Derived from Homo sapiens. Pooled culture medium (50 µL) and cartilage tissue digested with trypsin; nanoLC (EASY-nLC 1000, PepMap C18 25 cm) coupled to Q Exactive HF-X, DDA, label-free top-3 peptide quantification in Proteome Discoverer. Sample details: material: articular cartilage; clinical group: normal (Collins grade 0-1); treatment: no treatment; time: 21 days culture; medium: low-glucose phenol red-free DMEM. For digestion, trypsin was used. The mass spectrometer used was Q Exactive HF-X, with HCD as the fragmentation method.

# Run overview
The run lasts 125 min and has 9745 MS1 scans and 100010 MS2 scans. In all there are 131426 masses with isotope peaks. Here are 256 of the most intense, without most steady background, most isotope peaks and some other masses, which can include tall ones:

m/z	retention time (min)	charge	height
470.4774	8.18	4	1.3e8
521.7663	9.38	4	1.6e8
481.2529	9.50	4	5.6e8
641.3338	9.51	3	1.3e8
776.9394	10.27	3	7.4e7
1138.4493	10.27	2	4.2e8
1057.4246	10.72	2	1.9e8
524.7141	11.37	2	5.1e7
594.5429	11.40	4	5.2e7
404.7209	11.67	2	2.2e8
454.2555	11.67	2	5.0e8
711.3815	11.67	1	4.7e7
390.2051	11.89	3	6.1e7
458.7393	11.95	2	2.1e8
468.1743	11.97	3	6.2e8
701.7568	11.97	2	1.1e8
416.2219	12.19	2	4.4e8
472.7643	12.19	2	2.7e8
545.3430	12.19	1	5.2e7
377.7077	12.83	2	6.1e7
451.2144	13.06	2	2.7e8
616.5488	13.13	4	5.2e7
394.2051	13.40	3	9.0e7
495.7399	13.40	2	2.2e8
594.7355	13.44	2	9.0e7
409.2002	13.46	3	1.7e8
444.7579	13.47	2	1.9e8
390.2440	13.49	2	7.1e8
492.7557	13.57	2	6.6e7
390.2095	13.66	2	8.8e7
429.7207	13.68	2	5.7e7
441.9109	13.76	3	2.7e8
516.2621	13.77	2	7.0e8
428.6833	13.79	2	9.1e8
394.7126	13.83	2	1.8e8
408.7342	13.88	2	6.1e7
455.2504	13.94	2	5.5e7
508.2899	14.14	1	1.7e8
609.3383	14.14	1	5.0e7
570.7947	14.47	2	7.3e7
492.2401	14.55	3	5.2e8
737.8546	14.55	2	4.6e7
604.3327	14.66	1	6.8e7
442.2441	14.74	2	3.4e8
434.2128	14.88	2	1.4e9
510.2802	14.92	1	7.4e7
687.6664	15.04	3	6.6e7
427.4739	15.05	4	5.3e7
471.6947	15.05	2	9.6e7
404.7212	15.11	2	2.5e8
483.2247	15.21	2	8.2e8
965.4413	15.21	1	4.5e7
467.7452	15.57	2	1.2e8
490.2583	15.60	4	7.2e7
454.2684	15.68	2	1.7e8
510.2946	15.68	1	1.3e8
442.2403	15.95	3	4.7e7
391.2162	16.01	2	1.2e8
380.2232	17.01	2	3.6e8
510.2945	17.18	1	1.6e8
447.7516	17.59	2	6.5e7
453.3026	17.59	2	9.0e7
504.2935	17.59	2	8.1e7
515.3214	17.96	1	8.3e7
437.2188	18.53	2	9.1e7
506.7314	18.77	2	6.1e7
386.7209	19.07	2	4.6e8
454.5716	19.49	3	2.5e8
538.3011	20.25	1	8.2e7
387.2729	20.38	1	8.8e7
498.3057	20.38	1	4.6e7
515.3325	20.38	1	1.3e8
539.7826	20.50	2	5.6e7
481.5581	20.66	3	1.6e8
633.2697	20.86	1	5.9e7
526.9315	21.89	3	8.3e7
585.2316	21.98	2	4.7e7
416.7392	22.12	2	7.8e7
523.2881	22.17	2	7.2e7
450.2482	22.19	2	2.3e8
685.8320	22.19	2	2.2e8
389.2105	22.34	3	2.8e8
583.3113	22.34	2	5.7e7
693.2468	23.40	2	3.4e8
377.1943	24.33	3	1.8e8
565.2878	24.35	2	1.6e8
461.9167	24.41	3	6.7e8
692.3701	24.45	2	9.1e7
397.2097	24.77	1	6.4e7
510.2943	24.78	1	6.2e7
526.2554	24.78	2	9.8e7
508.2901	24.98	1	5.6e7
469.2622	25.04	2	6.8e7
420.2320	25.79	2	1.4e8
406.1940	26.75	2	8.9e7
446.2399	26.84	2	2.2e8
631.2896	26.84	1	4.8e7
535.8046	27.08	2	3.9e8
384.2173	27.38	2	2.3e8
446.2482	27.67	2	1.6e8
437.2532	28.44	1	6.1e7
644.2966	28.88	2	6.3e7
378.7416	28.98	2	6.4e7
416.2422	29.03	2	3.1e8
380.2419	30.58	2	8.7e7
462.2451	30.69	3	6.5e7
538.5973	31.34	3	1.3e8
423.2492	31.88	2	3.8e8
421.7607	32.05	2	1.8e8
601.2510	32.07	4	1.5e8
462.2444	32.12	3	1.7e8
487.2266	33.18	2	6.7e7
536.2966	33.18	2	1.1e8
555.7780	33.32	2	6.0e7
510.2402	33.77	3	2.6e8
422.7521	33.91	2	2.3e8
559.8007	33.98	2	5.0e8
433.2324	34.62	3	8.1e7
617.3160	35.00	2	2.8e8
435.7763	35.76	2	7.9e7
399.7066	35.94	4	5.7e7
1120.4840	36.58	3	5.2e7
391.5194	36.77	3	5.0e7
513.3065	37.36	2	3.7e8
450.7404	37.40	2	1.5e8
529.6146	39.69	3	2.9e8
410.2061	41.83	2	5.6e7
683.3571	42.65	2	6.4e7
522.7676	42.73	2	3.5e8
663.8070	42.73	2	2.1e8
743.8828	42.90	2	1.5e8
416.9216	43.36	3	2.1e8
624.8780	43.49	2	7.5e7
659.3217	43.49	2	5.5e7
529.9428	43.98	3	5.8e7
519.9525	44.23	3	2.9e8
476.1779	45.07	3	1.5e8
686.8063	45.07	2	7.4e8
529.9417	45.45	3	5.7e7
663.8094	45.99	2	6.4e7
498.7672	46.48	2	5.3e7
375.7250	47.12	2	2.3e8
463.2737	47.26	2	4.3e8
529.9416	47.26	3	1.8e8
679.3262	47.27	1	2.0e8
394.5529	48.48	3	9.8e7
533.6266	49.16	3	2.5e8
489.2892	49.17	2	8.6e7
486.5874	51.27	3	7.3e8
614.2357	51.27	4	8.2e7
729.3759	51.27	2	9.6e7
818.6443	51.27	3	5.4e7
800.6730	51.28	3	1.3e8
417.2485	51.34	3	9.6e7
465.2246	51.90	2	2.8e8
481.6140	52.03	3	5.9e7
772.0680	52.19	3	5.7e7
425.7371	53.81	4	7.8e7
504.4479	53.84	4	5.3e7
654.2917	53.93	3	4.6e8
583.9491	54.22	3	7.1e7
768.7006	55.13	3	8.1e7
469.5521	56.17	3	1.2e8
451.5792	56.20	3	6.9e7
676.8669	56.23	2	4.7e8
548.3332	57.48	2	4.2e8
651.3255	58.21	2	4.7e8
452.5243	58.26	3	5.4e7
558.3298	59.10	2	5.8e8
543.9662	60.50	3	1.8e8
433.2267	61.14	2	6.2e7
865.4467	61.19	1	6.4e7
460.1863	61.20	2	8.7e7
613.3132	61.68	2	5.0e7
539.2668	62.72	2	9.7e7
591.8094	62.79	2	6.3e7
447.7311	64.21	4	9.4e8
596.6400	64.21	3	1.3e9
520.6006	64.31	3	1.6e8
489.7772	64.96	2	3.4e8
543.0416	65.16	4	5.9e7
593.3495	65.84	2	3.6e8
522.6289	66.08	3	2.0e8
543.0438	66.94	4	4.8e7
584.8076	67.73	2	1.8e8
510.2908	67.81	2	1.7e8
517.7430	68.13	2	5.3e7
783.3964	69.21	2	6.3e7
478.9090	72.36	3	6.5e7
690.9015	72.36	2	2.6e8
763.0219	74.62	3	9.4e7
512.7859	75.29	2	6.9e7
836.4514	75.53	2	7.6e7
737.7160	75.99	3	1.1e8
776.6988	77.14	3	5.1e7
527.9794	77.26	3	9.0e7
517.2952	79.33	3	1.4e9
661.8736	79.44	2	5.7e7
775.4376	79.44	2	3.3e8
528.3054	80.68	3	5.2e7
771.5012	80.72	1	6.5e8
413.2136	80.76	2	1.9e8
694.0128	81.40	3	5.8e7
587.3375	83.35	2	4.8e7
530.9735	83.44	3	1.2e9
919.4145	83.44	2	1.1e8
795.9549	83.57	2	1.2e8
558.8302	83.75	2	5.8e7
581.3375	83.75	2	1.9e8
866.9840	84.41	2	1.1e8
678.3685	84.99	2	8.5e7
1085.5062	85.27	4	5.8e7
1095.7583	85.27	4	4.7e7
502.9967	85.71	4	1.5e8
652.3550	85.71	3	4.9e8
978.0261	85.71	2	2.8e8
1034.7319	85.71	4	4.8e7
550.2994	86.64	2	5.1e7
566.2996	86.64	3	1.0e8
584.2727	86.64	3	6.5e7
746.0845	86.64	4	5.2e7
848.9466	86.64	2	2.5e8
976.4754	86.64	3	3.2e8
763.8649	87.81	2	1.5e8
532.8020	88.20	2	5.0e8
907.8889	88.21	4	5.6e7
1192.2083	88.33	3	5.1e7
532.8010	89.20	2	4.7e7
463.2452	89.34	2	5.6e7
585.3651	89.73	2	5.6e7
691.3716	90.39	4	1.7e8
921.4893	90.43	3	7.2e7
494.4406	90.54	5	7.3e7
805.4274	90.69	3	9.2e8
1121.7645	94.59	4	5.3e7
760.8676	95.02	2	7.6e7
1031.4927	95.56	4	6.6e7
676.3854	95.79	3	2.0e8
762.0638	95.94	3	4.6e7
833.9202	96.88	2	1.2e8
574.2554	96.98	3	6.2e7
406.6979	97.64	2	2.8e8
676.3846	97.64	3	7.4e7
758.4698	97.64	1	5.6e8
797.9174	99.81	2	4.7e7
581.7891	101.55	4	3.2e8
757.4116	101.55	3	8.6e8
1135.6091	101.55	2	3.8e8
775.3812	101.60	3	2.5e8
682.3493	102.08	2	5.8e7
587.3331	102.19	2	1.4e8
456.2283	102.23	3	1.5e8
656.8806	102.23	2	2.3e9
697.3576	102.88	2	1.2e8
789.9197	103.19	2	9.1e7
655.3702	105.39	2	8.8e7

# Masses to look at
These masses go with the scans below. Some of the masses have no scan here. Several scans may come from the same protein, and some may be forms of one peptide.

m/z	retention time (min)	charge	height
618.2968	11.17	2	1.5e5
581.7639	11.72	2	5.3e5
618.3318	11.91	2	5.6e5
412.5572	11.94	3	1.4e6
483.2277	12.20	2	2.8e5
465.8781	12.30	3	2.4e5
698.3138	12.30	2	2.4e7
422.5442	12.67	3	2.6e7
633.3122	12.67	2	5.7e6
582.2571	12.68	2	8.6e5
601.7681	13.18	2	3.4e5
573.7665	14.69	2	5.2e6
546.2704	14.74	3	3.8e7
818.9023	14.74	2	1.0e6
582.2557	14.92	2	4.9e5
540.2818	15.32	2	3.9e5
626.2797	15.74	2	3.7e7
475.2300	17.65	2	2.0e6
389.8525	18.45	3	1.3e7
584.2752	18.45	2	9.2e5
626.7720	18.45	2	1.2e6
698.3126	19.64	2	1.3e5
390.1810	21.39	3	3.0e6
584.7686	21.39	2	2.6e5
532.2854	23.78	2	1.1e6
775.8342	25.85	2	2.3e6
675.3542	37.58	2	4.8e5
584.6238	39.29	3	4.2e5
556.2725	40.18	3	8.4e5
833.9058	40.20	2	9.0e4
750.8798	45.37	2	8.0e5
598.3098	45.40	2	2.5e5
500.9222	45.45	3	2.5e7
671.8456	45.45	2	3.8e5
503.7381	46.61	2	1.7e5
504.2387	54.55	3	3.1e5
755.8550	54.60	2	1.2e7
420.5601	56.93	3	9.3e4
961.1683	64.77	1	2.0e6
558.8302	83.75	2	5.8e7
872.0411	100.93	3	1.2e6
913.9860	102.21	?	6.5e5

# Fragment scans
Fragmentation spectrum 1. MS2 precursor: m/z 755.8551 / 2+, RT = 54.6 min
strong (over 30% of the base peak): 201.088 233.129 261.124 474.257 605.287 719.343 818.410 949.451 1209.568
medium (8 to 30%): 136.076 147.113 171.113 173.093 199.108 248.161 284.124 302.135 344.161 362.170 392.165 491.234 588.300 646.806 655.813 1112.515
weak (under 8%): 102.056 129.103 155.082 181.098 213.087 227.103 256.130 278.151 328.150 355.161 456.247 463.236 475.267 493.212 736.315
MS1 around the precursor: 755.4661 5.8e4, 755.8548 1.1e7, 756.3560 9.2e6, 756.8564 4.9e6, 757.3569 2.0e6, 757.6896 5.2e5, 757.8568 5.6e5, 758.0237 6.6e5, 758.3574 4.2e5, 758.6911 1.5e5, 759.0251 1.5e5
Suggested sequence: AETPYMVMNPETK
ID confidence: secure, 99%
Assigned peaks:
* 102.056 = Imm-E
* 129.103 = y1-H2O
* 136.076 = Imm-Y
* 147.113 = y1
* 171.113 = int(TP-CO)
* 173.093 = a2
* 181.098 = int(TP-H2O)
* 199.108 = int(TP)
* 201.088 = b2
* 227.103 = int(PE)
* 233.129 = int(PY-CO)
* 248.161 = y2
* 261.124 = int(PY)
* 284.124 = b3-H2O
* 302.135 = b3
* 328.150 = int(ETP)
* 344.161 = int(TPY-H2O)
* 362.170 = int(TPY)
* 392.165 = int(PYM)
* 456.247 = y4-H2O
* 474.257 = y4
* 491.234 = int(PYMV)
* 493.212 = int(TPYM)
* 588.300 = y5
* 605.287 = y10(2+)
* 646.806 = y11-H2O(2+)
* 655.813 = y11(2+)
* 719.343 = y6
* 736.315 = int(PYMVMN)
* 818.410 = y7
* 949.451 = y8
* 1112.515 = y9
* 1209.568 = y10

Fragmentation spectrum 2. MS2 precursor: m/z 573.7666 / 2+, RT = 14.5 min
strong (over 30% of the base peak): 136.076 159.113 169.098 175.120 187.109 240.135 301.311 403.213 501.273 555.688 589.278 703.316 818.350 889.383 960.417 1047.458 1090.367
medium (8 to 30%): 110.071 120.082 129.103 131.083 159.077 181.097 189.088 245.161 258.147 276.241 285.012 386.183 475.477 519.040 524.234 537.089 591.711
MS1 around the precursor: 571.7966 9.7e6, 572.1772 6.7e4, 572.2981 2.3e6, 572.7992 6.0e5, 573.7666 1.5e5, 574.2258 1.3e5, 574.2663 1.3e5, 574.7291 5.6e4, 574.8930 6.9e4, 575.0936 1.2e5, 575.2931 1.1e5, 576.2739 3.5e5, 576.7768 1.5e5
Suggested sequence: VSAADNGEPMR
ID confidence: secure, 99%
Assigned peaks:
* 131.083 = int(SA-CO)
* 159.077 = int(SA)
* 159.113 = a2
* 169.098 = b2-H2O
* 175.120 = y1
* 187.109 = b2
* 240.135 = b3-H2O
* 258.147 = b3
* 386.183 = y3-NH3
* 403.213 = y3
* 524.234 = y10(2+)
* 589.278 = y5
* 703.316 = y6
* 818.350 = y7
* 889.383 = y8
* 960.417 = y9
* 1047.458 = y10

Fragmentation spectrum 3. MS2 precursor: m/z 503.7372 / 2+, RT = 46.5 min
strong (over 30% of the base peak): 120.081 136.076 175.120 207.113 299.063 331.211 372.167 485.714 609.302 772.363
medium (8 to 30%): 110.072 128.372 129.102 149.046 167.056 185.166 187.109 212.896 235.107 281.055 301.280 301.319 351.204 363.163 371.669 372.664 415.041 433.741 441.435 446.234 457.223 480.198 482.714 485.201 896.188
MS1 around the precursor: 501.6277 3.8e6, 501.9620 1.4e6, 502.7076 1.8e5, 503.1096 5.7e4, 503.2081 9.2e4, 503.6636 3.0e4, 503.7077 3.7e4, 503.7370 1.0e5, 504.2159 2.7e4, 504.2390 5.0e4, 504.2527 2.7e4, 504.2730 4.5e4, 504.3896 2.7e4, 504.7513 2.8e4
Suggested sequence: SFYYDVGR
ID confidence: secure, 99%
Assigned peaks:
* 120.081 = Imm-F
* 136.076 = Imm-Y
* 175.120 = y1
* 207.113 = a2
* 235.107 = b2
* 331.211 = y3
* 446.234 = y4
* 609.302 = y5
* 772.363 = y6

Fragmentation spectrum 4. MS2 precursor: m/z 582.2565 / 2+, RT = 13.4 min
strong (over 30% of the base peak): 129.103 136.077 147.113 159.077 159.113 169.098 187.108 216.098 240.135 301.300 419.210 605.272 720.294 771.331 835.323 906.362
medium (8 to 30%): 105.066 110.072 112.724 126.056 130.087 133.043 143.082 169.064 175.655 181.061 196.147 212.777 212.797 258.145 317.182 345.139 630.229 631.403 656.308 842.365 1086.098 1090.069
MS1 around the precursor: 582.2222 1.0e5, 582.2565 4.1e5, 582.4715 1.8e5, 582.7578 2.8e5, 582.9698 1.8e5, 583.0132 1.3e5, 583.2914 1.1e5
Compared with scan 2, the neutral mass is about 16.98 Da heavier. Shared peaks include that scan's b2 and b3. Shifted by that mass: scan 2's y6 to 720.294, y7 to 835.323, y8 to 906.362.
Suggested sequence: VSAADN[Deamidated]GEPM[Oxidation]R
ID confidence: favoured, 65%
Runners-up: VSAADN[Deamidated]GEP[Oxidation]MR [outside chance, 30%]
The fragments leave the site open.
Assigned peaks, taking the likeliest candidate:
* 143.082 = int(AA)
* 159.077 = int(SA)
* 159.113 = a2
* 169.098 = b2-H2O
* 187.108 = b2
* 240.135 = b3-H2O
* 258.145 = b3
* 345.139 = int(SAAD)
* 419.210 = y3
* 605.272 = y5
* 720.294 = y6
* 771.331 = y7-CH4SO
* 835.323 = y7
* 842.365 = b9
* 906.362 = y8

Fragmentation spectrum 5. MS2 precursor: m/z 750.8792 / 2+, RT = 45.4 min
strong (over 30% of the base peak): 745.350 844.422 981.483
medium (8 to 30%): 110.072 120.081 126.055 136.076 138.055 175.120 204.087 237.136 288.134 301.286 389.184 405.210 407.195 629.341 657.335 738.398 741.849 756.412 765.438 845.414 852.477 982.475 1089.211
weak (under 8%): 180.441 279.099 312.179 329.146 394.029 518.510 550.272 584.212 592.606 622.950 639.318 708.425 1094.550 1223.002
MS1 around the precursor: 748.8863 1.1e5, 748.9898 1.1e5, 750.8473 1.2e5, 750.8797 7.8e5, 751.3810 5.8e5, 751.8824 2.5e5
Suggested sequence: GTFTLHVPQDTER
ID confidence: secure, 99%
Assigned peaks:
* 110.072 = Imm-H
* 120.081 = Imm-F
* 175.120 = y1
* 237.136 = int(HV)
* 288.134 = b3-H2O
* 389.184 = b4-H2O
* 405.210 = y3
* 407.195 = b4
* 629.341 = a6
* 639.318 = b6-H2O
* 657.335 = b6
* 738.398 = b7-H2O
* 745.350 = y6
* 756.412 = b7
* 844.422 = y7
* 981.483 = y8
* 1094.550 = y9

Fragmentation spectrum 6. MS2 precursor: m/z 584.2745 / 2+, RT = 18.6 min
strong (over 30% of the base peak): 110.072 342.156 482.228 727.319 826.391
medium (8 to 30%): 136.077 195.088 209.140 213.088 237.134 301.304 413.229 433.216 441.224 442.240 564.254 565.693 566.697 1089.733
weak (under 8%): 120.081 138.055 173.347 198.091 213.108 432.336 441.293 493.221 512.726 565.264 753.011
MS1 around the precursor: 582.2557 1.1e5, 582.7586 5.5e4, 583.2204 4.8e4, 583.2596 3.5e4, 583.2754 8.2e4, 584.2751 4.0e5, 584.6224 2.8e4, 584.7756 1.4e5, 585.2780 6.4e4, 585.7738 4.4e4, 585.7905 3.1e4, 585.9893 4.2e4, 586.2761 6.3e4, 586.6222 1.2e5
Suggested sequence: FGHVYMGNSR
ID confidence: secure, 99%
Assigned peaks:
* 110.072 = Imm-H
* 120.081 = Imm-F
* 136.077 = Imm-Y
* 195.088 = int(GH)
* 209.140 = int(HV-CO)
* 237.134 = int(HV)
* 342.156 = b3
* 413.229 = a4
* 433.216 = y4
* 441.224 = b4
* 482.228 = y8(2+)
* 564.254 = y5
* 727.319 = y6
* 826.391 = y7

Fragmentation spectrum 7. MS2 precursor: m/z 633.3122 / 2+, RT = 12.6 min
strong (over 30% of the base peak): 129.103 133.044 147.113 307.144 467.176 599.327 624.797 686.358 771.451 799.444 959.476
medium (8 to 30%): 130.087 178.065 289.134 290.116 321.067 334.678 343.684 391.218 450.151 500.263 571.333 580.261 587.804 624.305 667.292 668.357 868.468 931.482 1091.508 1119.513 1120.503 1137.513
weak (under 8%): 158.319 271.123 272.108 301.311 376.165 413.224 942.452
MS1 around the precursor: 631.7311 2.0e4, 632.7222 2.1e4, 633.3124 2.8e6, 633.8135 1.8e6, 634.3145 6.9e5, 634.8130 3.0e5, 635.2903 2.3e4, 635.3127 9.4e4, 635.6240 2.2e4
Suggested sequence: RAGQSVSLC[Carbamidomethyl]C[Carbamidomethyl]K
ID confidence: secure, 99%
Assigned peaks:
* 129.103 = y1-H2O
* 130.087 = y1-NH3
* 133.044 = Imm-C(cam)
* 147.113 = y1
* 289.134 = y2-H2O
* 290.116 = y2-NH3
* 307.144 = y2
* 321.067 = int(C[Carbamidomethyl]C[Carbamidomethyl])
* 334.678 = b7-H2O(2+)
* 343.684 = b7(2+)
* 391.218 = b8-H2O(2+)
* 413.224 = b4
* 450.151 = y3-NH3
* 467.176 = y3
* 500.263 = b5
* 571.333 = a6
* 580.261 = y4
* 599.327 = b6
* 624.305 = parent-H2O(2+)
* 624.797 = parent-NH3(2+)
* 667.292 = y5
* 686.358 = b7
* 771.451 = a8
* 799.444 = b8
* 931.482 = a9
* 942.452 = b9-NH3
* 959.476 = b9
* 1091.508 = y10-H2O
* 1119.513 = b10

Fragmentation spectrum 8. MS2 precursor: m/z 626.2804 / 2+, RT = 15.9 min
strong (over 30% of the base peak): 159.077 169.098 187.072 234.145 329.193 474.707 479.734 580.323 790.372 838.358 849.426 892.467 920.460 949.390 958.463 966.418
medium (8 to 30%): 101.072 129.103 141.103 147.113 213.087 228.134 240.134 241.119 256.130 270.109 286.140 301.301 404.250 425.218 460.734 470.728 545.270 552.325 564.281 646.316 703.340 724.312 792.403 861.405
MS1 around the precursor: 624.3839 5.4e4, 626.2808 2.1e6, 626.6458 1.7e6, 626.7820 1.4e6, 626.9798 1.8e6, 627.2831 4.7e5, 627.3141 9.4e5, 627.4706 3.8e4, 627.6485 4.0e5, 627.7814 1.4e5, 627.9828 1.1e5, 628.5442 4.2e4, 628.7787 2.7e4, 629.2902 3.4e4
Suggested sequence: DAVQNC[Carbamidomethyl]C[Carbamidomethyl]GISK
ID confidence: secure, 99%
Assigned peaks:
* 101.072 = Imm-Q
* 129.103 = y1-H2O
* 147.113 = y1
* 159.077 = a2
* 187.072 = b2
* 228.134 = int(VQ)
* 234.145 = y2
* 286.140 = b3
* 404.250 = y4
* 474.707 = y8-H2O(2+)
* 564.281 = y5
* 724.312 = y6
* 838.358 = y7
* 949.390 = y8-NH3
* 966.418 = y8
Likely co-fragmented peptide: RPSPAAPDGAPASGTSEPGR, charge 3, m/z 626.65; its peaks: y3 329.193, y5 545.270, b6 580.323, y6 646.316, y7 703.340, y8 790.372, b8 792.403, b9 849.426, y9 861.405, b10 920.460, y10 958.463

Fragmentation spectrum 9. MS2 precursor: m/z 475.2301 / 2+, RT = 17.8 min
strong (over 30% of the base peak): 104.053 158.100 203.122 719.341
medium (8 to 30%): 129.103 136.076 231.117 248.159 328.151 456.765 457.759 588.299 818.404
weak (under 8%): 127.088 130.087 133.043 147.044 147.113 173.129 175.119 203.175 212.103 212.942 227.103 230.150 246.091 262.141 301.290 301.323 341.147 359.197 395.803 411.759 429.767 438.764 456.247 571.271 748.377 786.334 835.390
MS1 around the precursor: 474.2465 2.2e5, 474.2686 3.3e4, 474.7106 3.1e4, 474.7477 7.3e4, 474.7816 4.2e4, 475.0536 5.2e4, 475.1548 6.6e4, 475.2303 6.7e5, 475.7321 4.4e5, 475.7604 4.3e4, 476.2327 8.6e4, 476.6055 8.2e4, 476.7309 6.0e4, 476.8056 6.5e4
Relative to scan 1, this peptide measures about 561.25 Da lighter. Recurring here: that scan's y1, y2, y5, y6 and y7.
Suggested sequence: MVMNPETK
ID confidence: secure, 99%
Assigned peaks:
* 104.053 = Imm-M
* 129.103 = y1-H2O
* 130.087 = y1-NH3
* 147.113 = y1
* 203.122 = a2
* 212.103 = int(NP)
* 227.103 = int(PE)
* 230.150 = y2-H2O
* 231.117 = b2
* 246.091 = int(MN)
* 248.159 = y2
* 328.151 = int(PET)
* 341.147 = int(NPE)
* 359.197 = y3-H2O
* 456.247 = y4-H2O
* 571.271 = y5-NH3
* 588.299 = y5
* 719.341 = y6
* 818.404 = y7

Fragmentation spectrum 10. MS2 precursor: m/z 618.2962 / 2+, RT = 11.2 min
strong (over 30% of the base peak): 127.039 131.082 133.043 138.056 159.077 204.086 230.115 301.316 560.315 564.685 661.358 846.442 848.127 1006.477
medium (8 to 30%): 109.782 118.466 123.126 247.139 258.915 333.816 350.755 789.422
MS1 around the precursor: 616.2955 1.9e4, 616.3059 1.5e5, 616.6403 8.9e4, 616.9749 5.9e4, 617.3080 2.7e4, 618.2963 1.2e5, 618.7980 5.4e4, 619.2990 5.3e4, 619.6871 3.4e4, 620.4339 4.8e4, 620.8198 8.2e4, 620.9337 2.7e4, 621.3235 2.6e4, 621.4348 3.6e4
Suggested sequence: SAAC[Carbamidomethyl]GQTGVQTR
ID confidence: secure, 99%
Assigned peaks:
* 131.082 = a2
* 133.043 = Imm-C(cam)
* 159.077 = b2
* 230.115 = b3
* 560.315 = y5
* 661.358 = y6
* 789.422 = y7
* 846.442 = y8
* 1006.477 = y9

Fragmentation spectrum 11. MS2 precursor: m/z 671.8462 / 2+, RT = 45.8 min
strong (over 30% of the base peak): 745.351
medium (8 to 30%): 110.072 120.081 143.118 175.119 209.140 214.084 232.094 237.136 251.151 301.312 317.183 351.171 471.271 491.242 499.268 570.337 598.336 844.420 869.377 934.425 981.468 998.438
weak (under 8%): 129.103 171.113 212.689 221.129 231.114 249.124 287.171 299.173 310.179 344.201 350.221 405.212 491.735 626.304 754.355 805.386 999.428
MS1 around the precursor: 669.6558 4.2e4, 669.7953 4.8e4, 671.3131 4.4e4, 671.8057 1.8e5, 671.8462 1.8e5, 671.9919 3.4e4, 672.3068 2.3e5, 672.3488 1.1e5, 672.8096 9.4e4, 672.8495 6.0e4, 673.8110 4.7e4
Relative to scan 5, this peptide measures about 158.07 Da lighter. Recurring here: scan 5's y1, y3, y6, y7 and y8. Shifted by that mass: that scan's b4 to 249.124 (b2 here), b6 to 499.268 (b4 here), b7 to 598.336 (b5 here).
Suggested sequence: FTLHVPQDTER
ID confidence: secure, 99%
Assigned peaks:
* 110.072 = Imm-H
* 120.081 = Imm-F
* 175.119 = y1
* 209.140 = int(HV-CO)
* 221.129 = a2
* 231.114 = b2-H2O
* 237.136 = int(HV)
* 249.124 = b2
* 251.151 = int(LH)
* 344.201 = b3-H2O
* 350.221 = int(LHV)
* 405.212 = y3
* 471.271 = a4
* 491.242 = y8(2+)
* 499.268 = b4
* 598.336 = b5
* 745.351 = y6
* 844.420 = y7
* 981.468 = y8

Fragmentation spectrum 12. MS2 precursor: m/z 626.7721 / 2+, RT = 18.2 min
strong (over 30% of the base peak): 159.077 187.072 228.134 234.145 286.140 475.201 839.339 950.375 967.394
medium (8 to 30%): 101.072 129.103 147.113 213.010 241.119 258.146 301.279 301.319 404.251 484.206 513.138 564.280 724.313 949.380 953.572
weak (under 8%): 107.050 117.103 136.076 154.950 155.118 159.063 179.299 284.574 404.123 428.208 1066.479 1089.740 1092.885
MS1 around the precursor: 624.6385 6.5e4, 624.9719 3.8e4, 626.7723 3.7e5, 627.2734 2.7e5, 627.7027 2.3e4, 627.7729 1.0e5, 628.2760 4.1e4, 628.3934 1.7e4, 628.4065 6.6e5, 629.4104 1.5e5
Relative to scan 8, this peptide measures about 0.98 Da heavier. Shared peaks include scan 8's b2, b3, y1, y2, y4, y5 and y6. Shifted by that mass: that scan's y7 to 839.339, y8 to 967.394.
Suggested sequence: DAVQN[Deamidated]C[Carbamidomethyl]C[Carbamidomethyl]GISK
ID confidence: secure, 99%
Assigned peaks:
* 101.072 = Imm-Q
* 129.103 = y1-H2O
* 147.113 = y1
* 159.077 = a2
* 187.072 = b2
* 228.134 = int(VQ)
* 234.145 = y2
* 258.146 = a3
* 286.140 = b3
* 404.123 = int(QN[Deamidated]C[Carbamidomethyl])
* 404.251 = y4
* 475.201 = y8-H2O(2+)
* 484.206 = y8(2+)
* 564.280 = y5
* 724.313 = y6
* 839.339 = y7
* 949.380 = y8-H2O
* 950.375 = y8-NH3
* 967.394 = y8

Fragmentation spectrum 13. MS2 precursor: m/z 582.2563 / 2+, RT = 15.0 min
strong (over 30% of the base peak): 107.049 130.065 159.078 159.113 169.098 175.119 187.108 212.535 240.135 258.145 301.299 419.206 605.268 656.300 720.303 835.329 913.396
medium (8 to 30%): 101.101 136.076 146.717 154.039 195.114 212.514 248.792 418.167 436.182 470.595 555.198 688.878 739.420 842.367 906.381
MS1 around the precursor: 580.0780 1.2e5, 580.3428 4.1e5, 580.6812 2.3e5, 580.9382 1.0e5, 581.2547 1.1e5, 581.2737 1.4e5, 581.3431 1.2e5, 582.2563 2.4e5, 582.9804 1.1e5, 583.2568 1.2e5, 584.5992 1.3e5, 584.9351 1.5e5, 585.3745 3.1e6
Against scan 2, the neutral mass is about 16.98 Da heavier. The peaks in common include that scan's b2, b3 and y1. Shifted by that mass: scan 2's y6 to 720.303, y7 to 835.329.
Suggested sequence: VSAADN[Deamidated]GEPM[Oxidation]R
ID confidence: uncertain, 60%
Runners-up: VSAADN[Deamidated]GEP[Oxidation]MR [outside chance, 35%]
The fragments leave the site open.
Assigned peaks, taking the likeliest candidate:
* 159.078 = int(SA)
* 159.113 = a2
* 169.098 = b2-H2O
* 175.119 = y1
* 187.108 = b2
* 240.135 = b3-H2O
* 258.145 = b3
* 418.167 = y7(2+)
* 419.206 = y3
* 605.268 = y5
* 656.300 = y6-CH4SO
* 720.303 = y6
* 835.329 = y7
* 842.367 = b9
* 913.396 = y9-CH4SO

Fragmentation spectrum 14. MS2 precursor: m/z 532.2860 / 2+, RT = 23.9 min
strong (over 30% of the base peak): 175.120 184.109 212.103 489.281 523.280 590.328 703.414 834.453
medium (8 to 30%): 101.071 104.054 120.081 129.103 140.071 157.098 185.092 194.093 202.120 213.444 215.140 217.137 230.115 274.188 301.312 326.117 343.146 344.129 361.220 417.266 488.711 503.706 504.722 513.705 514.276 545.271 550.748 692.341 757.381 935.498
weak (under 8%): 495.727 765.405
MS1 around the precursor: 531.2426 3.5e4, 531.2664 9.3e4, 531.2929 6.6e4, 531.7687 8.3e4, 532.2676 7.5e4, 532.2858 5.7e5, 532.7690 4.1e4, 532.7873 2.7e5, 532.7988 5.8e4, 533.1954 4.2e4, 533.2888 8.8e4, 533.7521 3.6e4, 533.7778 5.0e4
Suggested sequence: QTMLTQSVR
ID confidence: secure, 99%
Assigned peaks:
* 101.071 = a1
* 104.054 = Imm-M
* 175.120 = y1
* 202.120 = a2
* 212.103 = b2-H2O
* 215.140 = int(LT)
* 230.115 = b2
* 274.188 = y2
* 343.146 = b3-H2O
* 344.129 = b3-NH3
* 361.220 = y3
* 489.281 = y4
* 523.280 = parent-H2O(2+)
* 590.328 = y5
* 703.414 = y6
* 834.453 = y7
* 935.498 = y8

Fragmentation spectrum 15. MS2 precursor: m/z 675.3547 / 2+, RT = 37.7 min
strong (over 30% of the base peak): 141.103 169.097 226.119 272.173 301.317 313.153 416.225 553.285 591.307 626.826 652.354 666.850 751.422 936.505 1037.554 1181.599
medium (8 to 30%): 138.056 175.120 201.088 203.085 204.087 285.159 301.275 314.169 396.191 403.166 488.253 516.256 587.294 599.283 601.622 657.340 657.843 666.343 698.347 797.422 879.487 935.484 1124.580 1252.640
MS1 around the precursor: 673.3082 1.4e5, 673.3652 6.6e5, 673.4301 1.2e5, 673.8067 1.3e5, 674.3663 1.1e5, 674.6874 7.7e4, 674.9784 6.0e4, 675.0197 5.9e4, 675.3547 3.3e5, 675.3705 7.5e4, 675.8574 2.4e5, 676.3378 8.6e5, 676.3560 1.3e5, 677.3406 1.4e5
Suggested sequence: PAGSTGQVVHGSPR
ID confidence: secure, 99%
Assigned peaks:
* 141.103 = a2
* 169.097 = b2
* 175.120 = y1
* 226.119 = b3
* 272.173 = y2
* 285.159 = a4
* 313.153 = b4
* 396.191 = b5-H2O
* 416.225 = y4
* 553.285 = y5
* 591.307 = y12(2+)
* 599.283 = b7
* 626.826 = y13(2+)
* 652.354 = y6
* 666.343 = parent-H2O(2+)
* 666.850 = parent-H2O(2+) iso1
* 698.347 = b8
* 751.422 = y7
* 797.422 = b9
* 879.487 = y8
* 936.505 = y9
* 1037.554 = y10
* 1124.580 = y11
* 1181.599 = y12
* 1252.640 = y13

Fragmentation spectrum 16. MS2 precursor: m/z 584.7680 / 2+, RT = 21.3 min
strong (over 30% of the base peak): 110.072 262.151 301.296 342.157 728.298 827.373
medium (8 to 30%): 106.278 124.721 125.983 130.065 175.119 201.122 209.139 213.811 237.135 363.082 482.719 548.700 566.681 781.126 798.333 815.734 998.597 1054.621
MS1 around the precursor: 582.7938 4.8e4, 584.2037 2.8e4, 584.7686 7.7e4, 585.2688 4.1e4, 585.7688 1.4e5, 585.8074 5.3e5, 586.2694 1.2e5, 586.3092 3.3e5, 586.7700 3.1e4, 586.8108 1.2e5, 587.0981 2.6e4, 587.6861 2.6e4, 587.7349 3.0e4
Compared with scan 6, this peptide measures about 0.99 Da heavier. Shared peaks include that scan's b3. Moved by the same mass, divided by the ion's charge: that scan's y6 to 728.298, y7 to 827.373, y8(2+) to 482.719.
Suggested sequence: FGHVYMGN[Deamidated]SR
ID confidence: secure, 98%
Assigned peaks:
* 110.072 = Imm-H
* 175.119 = y1
* 209.139 = int(HV-CO)
* 237.135 = int(HV)
* 262.151 = y2
* 342.157 = b3
* 482.719 = y8(2+)
* 728.298 = y6
* 827.373 = y7

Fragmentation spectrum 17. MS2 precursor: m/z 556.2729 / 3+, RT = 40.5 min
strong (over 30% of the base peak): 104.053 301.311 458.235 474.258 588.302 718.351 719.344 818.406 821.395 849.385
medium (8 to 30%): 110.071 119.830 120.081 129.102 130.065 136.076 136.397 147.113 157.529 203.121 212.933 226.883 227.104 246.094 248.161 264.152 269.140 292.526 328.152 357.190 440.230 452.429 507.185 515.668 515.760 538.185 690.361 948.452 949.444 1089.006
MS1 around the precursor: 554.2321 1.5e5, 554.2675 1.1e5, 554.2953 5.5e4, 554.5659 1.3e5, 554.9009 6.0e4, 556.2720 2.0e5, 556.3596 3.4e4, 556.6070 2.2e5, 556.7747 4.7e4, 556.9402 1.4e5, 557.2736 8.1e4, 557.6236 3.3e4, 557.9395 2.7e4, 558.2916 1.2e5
Compared with scan 1, this peptide measures about 156.10 Da heavier. Shared peaks include that scan's y1, y2, y4, y5, y6, y7 and y8. Shifted by that mass: scan 1's b2 to 357.190 (b3 here), b3 to 458.235 (b4 here).
Suggested sequence: RAETPYMVMNPETK
ID confidence: secure, 99%
Assigned peaks:
* 104.053 = Imm-M
* 129.102 = y1-H2O
* 136.076 = Imm-Y
* 147.113 = y1
* 227.104 = int(PE)
* 248.161 = y2
* 269.140 = b5-H2O(2+)
* 328.152 = int(ETP)
* 357.190 = b3
* 440.230 = b4-H2O
* 458.235 = b4
* 474.258 = y4
* 588.302 = y5
* 690.361 = a6
* 718.351 = b6
* 719.344 = y6
* 818.406 = y7
* 821.395 = a7
* 849.385 = b7
* 948.452 = b8
* 949.444 = y8

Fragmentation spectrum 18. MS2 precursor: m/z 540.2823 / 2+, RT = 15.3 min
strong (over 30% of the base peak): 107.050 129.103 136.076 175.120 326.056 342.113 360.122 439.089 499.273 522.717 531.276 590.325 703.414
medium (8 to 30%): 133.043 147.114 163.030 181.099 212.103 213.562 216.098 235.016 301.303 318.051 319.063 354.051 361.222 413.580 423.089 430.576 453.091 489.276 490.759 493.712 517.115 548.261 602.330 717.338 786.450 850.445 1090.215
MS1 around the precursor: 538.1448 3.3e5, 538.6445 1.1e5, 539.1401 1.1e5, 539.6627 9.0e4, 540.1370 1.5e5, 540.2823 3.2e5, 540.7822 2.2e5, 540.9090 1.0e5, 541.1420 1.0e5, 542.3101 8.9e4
Against scan 14, this peptide measures about 15.99 Da heavier. Recurring here: scan 14's y1, y3, y4, y5 and y6. Shifted by that mass: scan 14's y7 to 850.445.
Suggested sequence: QTM[Oxidation]LTQSVR
ID confidence: secure, 99%
Assigned peaks:
* 175.120 = y1
* 212.103 = b2-H2O
* 360.122 = b3-NH3
* 361.222 = y3
* 489.276 = y4
* 531.276 = parent-H2O(2+)
* 590.325 = y5
* 703.414 = y6
* 786.450 = y7-CH4SO
* 850.445 = y7

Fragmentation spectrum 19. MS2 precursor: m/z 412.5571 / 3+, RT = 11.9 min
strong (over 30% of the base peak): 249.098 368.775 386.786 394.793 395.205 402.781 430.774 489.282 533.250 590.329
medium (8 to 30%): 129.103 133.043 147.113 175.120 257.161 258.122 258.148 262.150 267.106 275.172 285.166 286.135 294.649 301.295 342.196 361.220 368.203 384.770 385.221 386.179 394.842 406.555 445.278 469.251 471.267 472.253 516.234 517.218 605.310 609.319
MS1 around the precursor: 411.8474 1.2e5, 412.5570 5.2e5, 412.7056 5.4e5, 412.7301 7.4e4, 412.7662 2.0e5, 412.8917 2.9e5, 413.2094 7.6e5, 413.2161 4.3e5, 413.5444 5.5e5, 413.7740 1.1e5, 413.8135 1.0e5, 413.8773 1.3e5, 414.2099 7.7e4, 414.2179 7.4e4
Against scan 18, this peptide measures about 156.10 Da heavier. Recurring here: scan 18's y1, y3, y4 and y5.
Suggested sequence: RQTM[Oxidation]LTQSVR
ID confidence: secure, 99%
Assigned peaks:
* 175.120 = y1
* 257.161 = y2-NH3
* 258.122 = b4-H2O(2+)
* 285.166 = b2
* 361.220 = y3
* 368.203 = b3-H2O
* 406.555 = parent-H2O(3+)
* 469.251 = b4-CH4SO
* 471.267 = y4-H2O
* 472.253 = y4-NH3
* 489.282 = y4
* 533.250 = b4
* 590.329 = y5

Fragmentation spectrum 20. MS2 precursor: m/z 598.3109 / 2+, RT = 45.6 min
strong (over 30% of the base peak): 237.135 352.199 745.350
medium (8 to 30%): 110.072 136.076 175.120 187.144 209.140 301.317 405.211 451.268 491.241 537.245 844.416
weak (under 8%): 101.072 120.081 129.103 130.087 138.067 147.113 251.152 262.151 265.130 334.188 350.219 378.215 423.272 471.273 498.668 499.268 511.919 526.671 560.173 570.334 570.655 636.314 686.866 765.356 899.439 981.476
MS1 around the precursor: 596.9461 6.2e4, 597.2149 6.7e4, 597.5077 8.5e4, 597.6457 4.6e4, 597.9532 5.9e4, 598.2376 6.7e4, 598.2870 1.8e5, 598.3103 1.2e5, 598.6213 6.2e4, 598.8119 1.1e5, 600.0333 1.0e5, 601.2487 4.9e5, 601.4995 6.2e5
Compared with scan 11, the neutral mass is about 147.07 Da lighter. Shared peaks include that scan's y1, y3, y6, y7, y8 and y8(2+). Moved by the same mass: scan 11's b4 to 352.199 (b3 here), b5 to 451.268 (b4 here).
Suggested sequence: TLHVPQDTER
ID confidence: secure, 99%
Assigned peaks:
* 101.072 = Imm-Q
* 110.072 = Imm-H
* 175.120 = y1
* 187.144 = a2
* 209.140 = int(HV-CO)
* 237.135 = int(HV)
* 251.152 = int(LH)
* 334.188 = b3-H2O
* 350.219 = int(LHV)
* 352.199 = b3
* 405.211 = y3
* 423.272 = a4
* 451.268 = b4
* 491.241 = y8(2+)
* 745.350 = y6
* 844.416 = y7
* 981.476 = y8

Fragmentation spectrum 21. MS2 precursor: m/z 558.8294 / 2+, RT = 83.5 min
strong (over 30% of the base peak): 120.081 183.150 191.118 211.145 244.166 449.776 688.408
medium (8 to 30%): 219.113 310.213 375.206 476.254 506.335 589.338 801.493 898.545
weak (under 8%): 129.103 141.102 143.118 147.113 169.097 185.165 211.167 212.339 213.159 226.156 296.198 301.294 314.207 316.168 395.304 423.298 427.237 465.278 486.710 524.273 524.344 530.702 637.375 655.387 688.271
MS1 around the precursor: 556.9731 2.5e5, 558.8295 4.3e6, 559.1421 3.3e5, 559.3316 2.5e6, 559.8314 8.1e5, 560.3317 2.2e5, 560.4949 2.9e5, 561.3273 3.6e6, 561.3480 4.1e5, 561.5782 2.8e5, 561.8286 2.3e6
Suggested sequence: FAPIVLTMPK
ID confidence: secure, 99%
Assigned peaks:
* 120.081 = Imm-F
* 129.103 = y1-H2O
* 141.102 = int(AP-CO)
* 147.113 = y1
* 169.097 = int(AP)
* 183.150 = int(PI-CO)
* 185.165 = int(IV-CO)
* 191.118 = a2
* 211.145 = int(PI)
* 213.159 = int(IV)
* 219.113 = b2
* 226.156 = y2-H2O
* 244.166 = y2
* 296.198 = int(VLT-H2O)
* 310.213 = int(PIV)
* 314.207 = int(VLT)
* 316.168 = b3
* 375.206 = y3
* 423.298 = int(PIVL)
* 449.776 = y8(2+)
* 476.254 = y4
* 524.344 = int(PIVLT)
* 589.338 = y5
* 655.387 = int(PIVLTM)
* 688.408 = y6
* 801.493 = y7
* 898.545 = y8

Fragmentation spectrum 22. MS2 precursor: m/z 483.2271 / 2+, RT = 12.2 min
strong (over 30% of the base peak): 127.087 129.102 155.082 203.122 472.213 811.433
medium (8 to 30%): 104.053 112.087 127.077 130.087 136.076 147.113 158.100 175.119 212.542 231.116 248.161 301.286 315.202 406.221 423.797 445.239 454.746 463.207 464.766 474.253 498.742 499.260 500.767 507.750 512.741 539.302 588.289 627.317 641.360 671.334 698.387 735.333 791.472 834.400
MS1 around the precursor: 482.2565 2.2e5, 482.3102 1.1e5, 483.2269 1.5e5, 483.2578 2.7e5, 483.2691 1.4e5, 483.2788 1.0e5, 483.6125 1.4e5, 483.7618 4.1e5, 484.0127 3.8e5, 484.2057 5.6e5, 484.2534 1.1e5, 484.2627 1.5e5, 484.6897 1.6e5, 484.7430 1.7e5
Relative to scan 9, the neutral mass is about 15.99 Da heavier. The peaks in common include that scan's b2, y1, y2 and y5. Shifted by that mass: scan 9's y6 to 735.333, y7 to 834.400.
Suggested sequence: MVM[Oxidation]NPETK
ID confidence: secure, 99%
Assigned peaks:
* 104.053 = Imm-M
* 129.102 = y1-H2O
* 130.087 = y1-NH3
* 147.113 = y1
* 203.122 = a2
* 231.116 = b2
* 248.161 = y2
* 474.253 = y4
* 588.289 = y5
* 671.334 = y6-CH4SO
* 735.333 = y6
* 834.400 = y7

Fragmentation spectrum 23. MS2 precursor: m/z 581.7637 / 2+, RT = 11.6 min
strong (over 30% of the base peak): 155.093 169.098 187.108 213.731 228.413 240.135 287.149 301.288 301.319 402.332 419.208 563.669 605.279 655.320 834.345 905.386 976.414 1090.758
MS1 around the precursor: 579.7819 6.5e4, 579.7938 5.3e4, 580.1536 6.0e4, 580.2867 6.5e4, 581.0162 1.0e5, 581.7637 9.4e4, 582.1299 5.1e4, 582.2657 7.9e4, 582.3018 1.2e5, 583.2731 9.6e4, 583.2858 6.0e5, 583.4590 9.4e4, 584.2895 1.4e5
Against scan 2, this peptide measures about 15.99 Da heavier. The peaks in common include that scan's b2. Moved by the same mass: that scan's y3 to 419.208, y5 to 605.279, y7 to 834.345, y8 to 905.386, y9 to 976.414.
Suggested sequence: VSAADNGEPM[Oxidation]R
ID confidence: secure, 99%
Assigned peaks:
* 169.098 = b2-H2O
* 187.108 = b2
* 240.135 = b3-H2O
* 419.208 = y3
* 605.279 = y5
* 655.320 = y6-CH4SO
* 834.345 = y7
* 905.386 = y8
* 976.414 = y9

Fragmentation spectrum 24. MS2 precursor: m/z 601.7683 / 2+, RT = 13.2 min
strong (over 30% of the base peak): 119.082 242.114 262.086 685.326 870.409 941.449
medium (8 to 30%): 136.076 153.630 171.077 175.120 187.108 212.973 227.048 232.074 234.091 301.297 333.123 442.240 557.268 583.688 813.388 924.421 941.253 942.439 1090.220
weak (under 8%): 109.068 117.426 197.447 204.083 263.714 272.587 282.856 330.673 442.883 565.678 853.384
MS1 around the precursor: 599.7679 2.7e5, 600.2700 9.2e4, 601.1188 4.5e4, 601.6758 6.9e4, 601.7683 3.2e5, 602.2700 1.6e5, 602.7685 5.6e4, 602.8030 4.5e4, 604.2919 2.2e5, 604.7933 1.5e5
Suggested sequence: TC[Carbamidomethyl]AGQQDN[Ammonia-loss]GIR
ID confidence: favoured, 70%
Assigned peaks:
* 175.120 = y1
* 232.074 = int(C[Carbamidomethyl]A)
* 234.091 = a2
* 262.086 = b2
* 333.123 = b3
* 442.240 = y4
* 557.268 = y5
* 685.326 = y6
* 813.388 = y7
* 853.384 = y8-NH3
* 870.409 = y8
* 924.421 = y9-NH3
* 941.449 = y9

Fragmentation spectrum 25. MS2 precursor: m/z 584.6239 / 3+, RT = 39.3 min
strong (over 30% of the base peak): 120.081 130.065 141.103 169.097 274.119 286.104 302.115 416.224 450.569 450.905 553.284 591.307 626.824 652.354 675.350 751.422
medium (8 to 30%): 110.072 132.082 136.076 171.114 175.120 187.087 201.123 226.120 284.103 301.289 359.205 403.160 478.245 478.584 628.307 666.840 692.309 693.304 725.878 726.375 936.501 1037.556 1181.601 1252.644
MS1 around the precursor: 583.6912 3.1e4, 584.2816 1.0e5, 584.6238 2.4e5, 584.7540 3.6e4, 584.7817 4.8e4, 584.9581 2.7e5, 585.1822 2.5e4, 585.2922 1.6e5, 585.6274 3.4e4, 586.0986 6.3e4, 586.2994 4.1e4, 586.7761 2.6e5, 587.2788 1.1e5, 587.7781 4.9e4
Against scan 15, the neutral mass is about 402.16 Da heavier. Recurring here: that scan's y6, y7, y9, y10, y12, y12(2+), y13 and y13(2+).
Suggested sequence: DWTPAGSTGQVVHGSPR
ID confidence: secure, 99%
Assigned peaks:
* 110.072 = Imm-H
* 141.103 = int(PA-CO)
* 169.097 = int(PA)
* 175.120 = y1
* 226.120 = int(PAG)
* 274.119 = a2
* 284.103 = b2-H2O
* 302.115 = b2
* 359.205 = y3
* 403.160 = b3
* 416.224 = y4
* 450.569 = y14(3+)
* 450.905 = y14(3+) iso1
* 553.284 = y5
* 591.307 = y12(2+)
* 626.824 = y13(2+)
* 652.354 = y6
* 666.840 = y14-NH3(2+)
* 675.350 = y14(2+)
* 725.878 = y15(2+)
* 726.375 = y15(2+) iso1
* 751.422 = y7
* 936.501 = y9
* 1037.556 = y10
* 1181.601 = y12
* 1252.644 = y13

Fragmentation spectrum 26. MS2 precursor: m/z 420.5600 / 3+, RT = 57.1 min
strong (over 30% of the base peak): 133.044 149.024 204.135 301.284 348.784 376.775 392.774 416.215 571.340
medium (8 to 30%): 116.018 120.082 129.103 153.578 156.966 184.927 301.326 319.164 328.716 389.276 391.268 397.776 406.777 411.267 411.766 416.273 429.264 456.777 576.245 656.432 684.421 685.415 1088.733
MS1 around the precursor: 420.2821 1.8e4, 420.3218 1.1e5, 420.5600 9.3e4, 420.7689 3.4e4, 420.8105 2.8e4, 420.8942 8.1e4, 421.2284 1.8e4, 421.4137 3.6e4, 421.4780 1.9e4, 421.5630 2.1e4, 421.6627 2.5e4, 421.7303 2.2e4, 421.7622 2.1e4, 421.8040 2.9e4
Suggested sequence: FRIPGLC[Carbamidomethyl]PDGK
ID confidence: secure, 99%
Assigned peaks:
* 120.082 = Imm-F
* 129.103 = y1-H2O
* 133.044 = Imm-C(cam)
* 204.135 = y2
* 319.164 = y3
* 416.215 = y4
* 571.340 = b5
* 576.245 = y5
* 656.432 = a6
* 684.421 = b6

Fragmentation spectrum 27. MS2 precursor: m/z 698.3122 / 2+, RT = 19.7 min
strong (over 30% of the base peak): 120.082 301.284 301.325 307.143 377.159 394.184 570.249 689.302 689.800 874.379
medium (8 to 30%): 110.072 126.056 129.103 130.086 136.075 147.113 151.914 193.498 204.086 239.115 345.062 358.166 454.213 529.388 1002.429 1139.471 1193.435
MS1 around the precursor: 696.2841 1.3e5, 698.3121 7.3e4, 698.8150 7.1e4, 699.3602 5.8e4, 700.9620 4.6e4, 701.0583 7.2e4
Suggested sequence: QQHQAGEYFC[Carbamidomethyl]K
ID confidence: secure, 99%
Assigned peaks:
* 110.072 = Imm-H
* 120.082 = Imm-F
* 129.103 = y1-H2O
* 130.086 = y1-NH3
* 136.075 = Imm-Y
* 147.113 = y1
* 239.115 = b2-H2O
* 307.143 = y2
* 377.159 = b3-NH3
* 394.184 = b3
* 454.213 = y3
* 570.249 = y9(2+)
* 689.302 = parent-H2O(2+)
* 689.800 = parent-NH3(2+)
* 874.379 = y7
* 1002.429 = y8

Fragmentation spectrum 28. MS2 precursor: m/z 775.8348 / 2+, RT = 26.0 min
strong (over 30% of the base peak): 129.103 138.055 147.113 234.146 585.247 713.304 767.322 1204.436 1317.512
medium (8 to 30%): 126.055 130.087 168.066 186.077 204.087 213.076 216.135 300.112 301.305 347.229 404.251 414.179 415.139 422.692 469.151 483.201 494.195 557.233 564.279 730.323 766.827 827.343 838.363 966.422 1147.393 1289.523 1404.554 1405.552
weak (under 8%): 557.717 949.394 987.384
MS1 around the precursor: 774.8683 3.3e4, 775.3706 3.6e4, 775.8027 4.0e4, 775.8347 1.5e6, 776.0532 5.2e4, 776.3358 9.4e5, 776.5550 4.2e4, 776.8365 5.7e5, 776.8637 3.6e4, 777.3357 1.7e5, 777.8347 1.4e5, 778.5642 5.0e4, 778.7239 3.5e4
Against scan 8, the neutral mass is about 299.11 Da heavier. Recurring here: scan 8's y1, y2, y4, y5, y7 and y8. Moved by the same mass: scan 8's b3 to 585.247 (b5 here).
Suggested sequence: C[Pyro-carbamidomethyl]RDAVQNC[Carbamidomethyl]C[Carbamidomethyl]GISK
ID confidence: favoured, 75%
Assigned peaks:
* 129.103 = y1-H2O
* 130.087 = y1-NH3
* 147.113 = y1
* 216.135 = y2-H2O
* 234.146 = y2
* 300.112 = b2
* 347.229 = y3
* 404.251 = y4
* 414.179 = b7(2+)
* 415.139 = b3
* 469.151 = b4-NH3
* 494.195 = b8(2+)
* 564.279 = y5
* 585.247 = b5
* 713.304 = b6
* 766.827 = parent-H2O(2+)
* 767.322 = parent-NH3(2+)
* 827.343 = b7
* 838.363 = y7
* 949.394 = y8-NH3
* 966.422 = y8
* 987.384 = b8
* 1147.393 = b9
* 1204.436 = b10
* 1289.523 = a11
* 1317.512 = b11
* 1404.554 = b12
* 1405.552 = b12 iso1

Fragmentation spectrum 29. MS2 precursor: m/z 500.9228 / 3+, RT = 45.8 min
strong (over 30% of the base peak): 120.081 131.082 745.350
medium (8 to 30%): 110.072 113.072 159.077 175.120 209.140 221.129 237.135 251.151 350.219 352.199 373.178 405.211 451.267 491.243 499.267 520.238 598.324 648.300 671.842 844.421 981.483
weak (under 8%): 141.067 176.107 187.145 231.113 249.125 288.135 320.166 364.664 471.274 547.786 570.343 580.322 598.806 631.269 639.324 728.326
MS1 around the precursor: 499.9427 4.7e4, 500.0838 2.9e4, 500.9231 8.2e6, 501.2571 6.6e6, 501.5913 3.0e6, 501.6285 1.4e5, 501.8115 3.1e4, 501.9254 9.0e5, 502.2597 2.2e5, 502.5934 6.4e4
Same neutral mass as scan 5, in a different charge state and at about the same time. Recurring here: that scan's y1, y3, y6, y7 and y8.
Suggested sequence: GTFTLHVPQDTER
ID confidence: secure, 99%
Assigned peaks:
* 110.072 = Imm-H
* 120.081 = Imm-F
* 131.082 = a2
* 141.067 = b2-H2O
* 159.077 = b2
* 175.120 = y1
* 209.140 = int(HV-CO)
* 221.129 = int(TF-CO)
* 231.113 = int(TF-H2O)
* 237.135 = int(HV)
* 249.125 = int(TF)
* 251.151 = int(LH)
* 288.135 = b3-H2O
* 320.166 = b6-H2O(2+)
* 350.219 = int(LHV)
* 352.199 = int(TLH)
* 364.664 = y6-NH3(2+)
* 373.178 = y6(2+)
* 405.211 = y3
* 451.267 = int(TLHV)
* 491.243 = y8(2+)
* 499.267 = int(FTLH)
* 520.238 = y4
* 547.786 = y9(2+)
* 631.269 = y5-NH3
* 639.324 = b6-H2O
* 648.300 = y5
* 671.842 = y11(2+)
* 728.326 = y6-NH3
* 745.350 = y6
* 844.421 = y7
* 981.483 = y8

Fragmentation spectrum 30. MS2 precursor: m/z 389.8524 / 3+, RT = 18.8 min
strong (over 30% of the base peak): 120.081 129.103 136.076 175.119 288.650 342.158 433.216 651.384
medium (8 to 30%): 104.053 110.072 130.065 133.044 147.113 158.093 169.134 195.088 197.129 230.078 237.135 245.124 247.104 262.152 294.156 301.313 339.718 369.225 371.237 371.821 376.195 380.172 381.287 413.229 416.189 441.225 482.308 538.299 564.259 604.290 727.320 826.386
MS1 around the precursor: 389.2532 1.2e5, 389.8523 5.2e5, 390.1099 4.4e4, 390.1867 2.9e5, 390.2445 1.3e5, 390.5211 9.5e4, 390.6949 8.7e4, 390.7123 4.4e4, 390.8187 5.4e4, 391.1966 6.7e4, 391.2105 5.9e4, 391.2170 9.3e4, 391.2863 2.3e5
The same neutral mass as scan 6, in a different charge state and at about the same time. The peaks in common include that scan's b3, b4, y4, y5, y6 and y7.
Suggested sequence: FGHVYMGNSR
ID confidence: secure, 99%
Assigned peaks:
* 104.053 = Imm-M
* 110.072 = Imm-H
* 120.081 = Imm-F
* 136.076 = Imm-Y
* 158.093 = y1-NH3
* 175.119 = y1
* 195.088 = int(GH)
* 237.135 = int(HV)
* 245.124 = y2-NH3
* 262.152 = y2
* 294.156 = int(GHV)
* 342.158 = b3
* 376.195 = y3
* 413.229 = a4
* 416.189 = y4-NH3
* 433.216 = y4
* 441.225 = b4
* 564.259 = y5
* 604.290 = b5
* 727.320 = y6
* 826.386 = y7

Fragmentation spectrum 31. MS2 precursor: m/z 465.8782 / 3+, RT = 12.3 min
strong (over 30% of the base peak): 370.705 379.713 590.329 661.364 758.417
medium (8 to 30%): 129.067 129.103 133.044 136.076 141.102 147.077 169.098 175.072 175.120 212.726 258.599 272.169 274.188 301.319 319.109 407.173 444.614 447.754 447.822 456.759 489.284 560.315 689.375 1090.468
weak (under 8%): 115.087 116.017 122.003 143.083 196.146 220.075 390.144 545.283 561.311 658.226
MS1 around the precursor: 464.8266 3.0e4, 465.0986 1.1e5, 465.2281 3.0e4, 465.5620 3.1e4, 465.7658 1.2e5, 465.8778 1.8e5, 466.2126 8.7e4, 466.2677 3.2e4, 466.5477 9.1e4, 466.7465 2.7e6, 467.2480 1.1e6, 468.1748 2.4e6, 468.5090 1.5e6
Compared with scan 10, this peptide measures about 160.03 Da heavier. Shared peaks include that scan's y5 and y6. Shifted by that mass: that scan's b2 to 319.109 (b3 here), b3 to 390.144 (b4 here).
Suggested sequence: C[Carbamidomethyl]SAAC[Carbamidomethyl]GQTGVQTR
ID confidence: probable, 90%
Assigned peaks:
* 133.044 = a1
* 175.120 = y1
* 220.075 = a2
* 319.109 = b3
* 390.144 = b4
* 560.315 = y5
* 661.364 = y6

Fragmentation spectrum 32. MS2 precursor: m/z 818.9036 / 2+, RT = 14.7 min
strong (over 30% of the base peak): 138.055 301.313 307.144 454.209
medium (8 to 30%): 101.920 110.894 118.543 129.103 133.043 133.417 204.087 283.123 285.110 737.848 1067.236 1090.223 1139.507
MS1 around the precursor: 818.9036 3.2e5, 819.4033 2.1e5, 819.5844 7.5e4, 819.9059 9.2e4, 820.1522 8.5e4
Suggested sequence: KLQQHQAGEYFC[Carbamidomethyl]K
ID confidence: probable, 90%
Assigned peaks:
* 129.103 = y1-H2O
* 133.043 = Imm-C(cam)
* 307.144 = y2
* 454.209 = y3
* 1139.507 = y9

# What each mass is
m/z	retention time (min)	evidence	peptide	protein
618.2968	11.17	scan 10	SAAC[Carbamidomethyl]GQTGVQTR	CILP
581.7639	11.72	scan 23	VSAADNGEPM[Oxidation]R	CILP
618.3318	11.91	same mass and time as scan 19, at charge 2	RQTM[Oxidation]LTQSVR	CILP
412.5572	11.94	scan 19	RQTM[Oxidation]LTQSVR	CILP
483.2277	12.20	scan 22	MVM[Oxidation]NPETK	CILP
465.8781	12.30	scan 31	C[Carbamidomethyl]SAAC[Carbamidomethyl]GQTGVQTR	CILP
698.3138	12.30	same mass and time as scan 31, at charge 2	C[Carbamidomethyl]SAAC[Carbamidomethyl]GQTGVQTR	CILP
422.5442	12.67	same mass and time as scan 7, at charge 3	RAGQSVSLC[Carbamidomethyl]C[Carbamidomethyl]K	CILP
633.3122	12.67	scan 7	RAGQSVSLC[Carbamidomethyl]C[Carbamidomethyl]K	CILP
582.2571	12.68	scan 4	VSAADN[Deamidated]GEPM[Oxidation]R (site uncertain)	CILP
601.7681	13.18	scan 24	TC[Carbamidomethyl]AGQQDN[Ammonia-loss]GIR (uncertain)	CILP, if the peptide is right
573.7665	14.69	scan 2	VSAADNGEPMR	CILP
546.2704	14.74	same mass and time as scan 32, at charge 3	KLQQHQAGEYFC[Carbamidomethyl]K	CILP
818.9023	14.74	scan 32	KLQQHQAGEYFC[Carbamidomethyl]K	CILP
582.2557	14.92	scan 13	VSAADN[Deamidated]GEPM[Oxidation]R (site uncertain)	CILP
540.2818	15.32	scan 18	QTM[Oxidation]LTQSVR	CILP
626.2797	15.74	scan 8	DAVQNC[Carbamidomethyl]C[Carbamidomethyl]GISK	CILP
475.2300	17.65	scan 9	MVMNPETK	CILP
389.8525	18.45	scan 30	FGHVYMGNSR	CILP
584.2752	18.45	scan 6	FGHVYMGNSR	CILP
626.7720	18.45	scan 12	DAVQN[Deamidated]C[Carbamidomethyl]C[Carbamidomethyl]GISK	CILP
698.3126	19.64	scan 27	QQHQAGEYFC[Carbamidomethyl]K	CILP
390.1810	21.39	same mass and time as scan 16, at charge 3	FGHVYMGN[Deamidated]SR	CILP
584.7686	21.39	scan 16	FGHVYMGN[Deamidated]SR	CILP
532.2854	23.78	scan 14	QTMLTQSVR	CILP
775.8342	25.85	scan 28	C[Pyro-carbamidomethyl]RDAVQNC[Carbamidomethyl]C[Carbamidomethyl]GISK (uncertain)	CILP, if the peptide is right
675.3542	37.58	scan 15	PAGSTGQVVHGSPR	CILP
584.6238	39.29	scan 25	DWTPAGSTGQVVHGSPR	CILP
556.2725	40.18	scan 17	RAETPYMVMNPETK	CILP
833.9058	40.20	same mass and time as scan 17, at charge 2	RAETPYMVMNPETK	CILP
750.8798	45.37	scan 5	GTFTLHVPQDTER	CILP
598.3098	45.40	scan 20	TLHVPQDTER	CILP
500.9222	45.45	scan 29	GTFTLHVPQDTER	CILP
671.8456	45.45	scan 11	FTLHVPQDTER	CILP
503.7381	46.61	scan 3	SFYYDVGR	CILP
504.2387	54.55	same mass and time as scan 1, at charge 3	AETPYMVMNPETK	CILP
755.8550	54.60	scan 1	AETPYMVMNPETK	CILP
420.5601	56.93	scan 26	FRIPGLC[Carbamidomethyl]PDGK	CILP
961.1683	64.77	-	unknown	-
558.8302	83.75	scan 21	FAPIVLTMPK	CILP
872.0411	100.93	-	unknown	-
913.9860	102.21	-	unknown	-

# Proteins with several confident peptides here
- Scans 1, 2, 3, 4, 5, 6, 7, 8, 9, 10, 11, 12, 13, 14, 15, 16, 17, 18, 19, 20, 21, 22, 23, 25, 26, 27, 29, 30, 31 and 32: 21 peptides of Cartilage intermediate layer protein 1 (CILP, O75339). These scans cover residues 22-31, 98-114, 161-173, 262-272, 282-291, 305-318, 321-331, 365-377, 424-431, 449-459, 496-516 and 524-536 of its 1184 residues. Scans 24 and 28 may belong here too.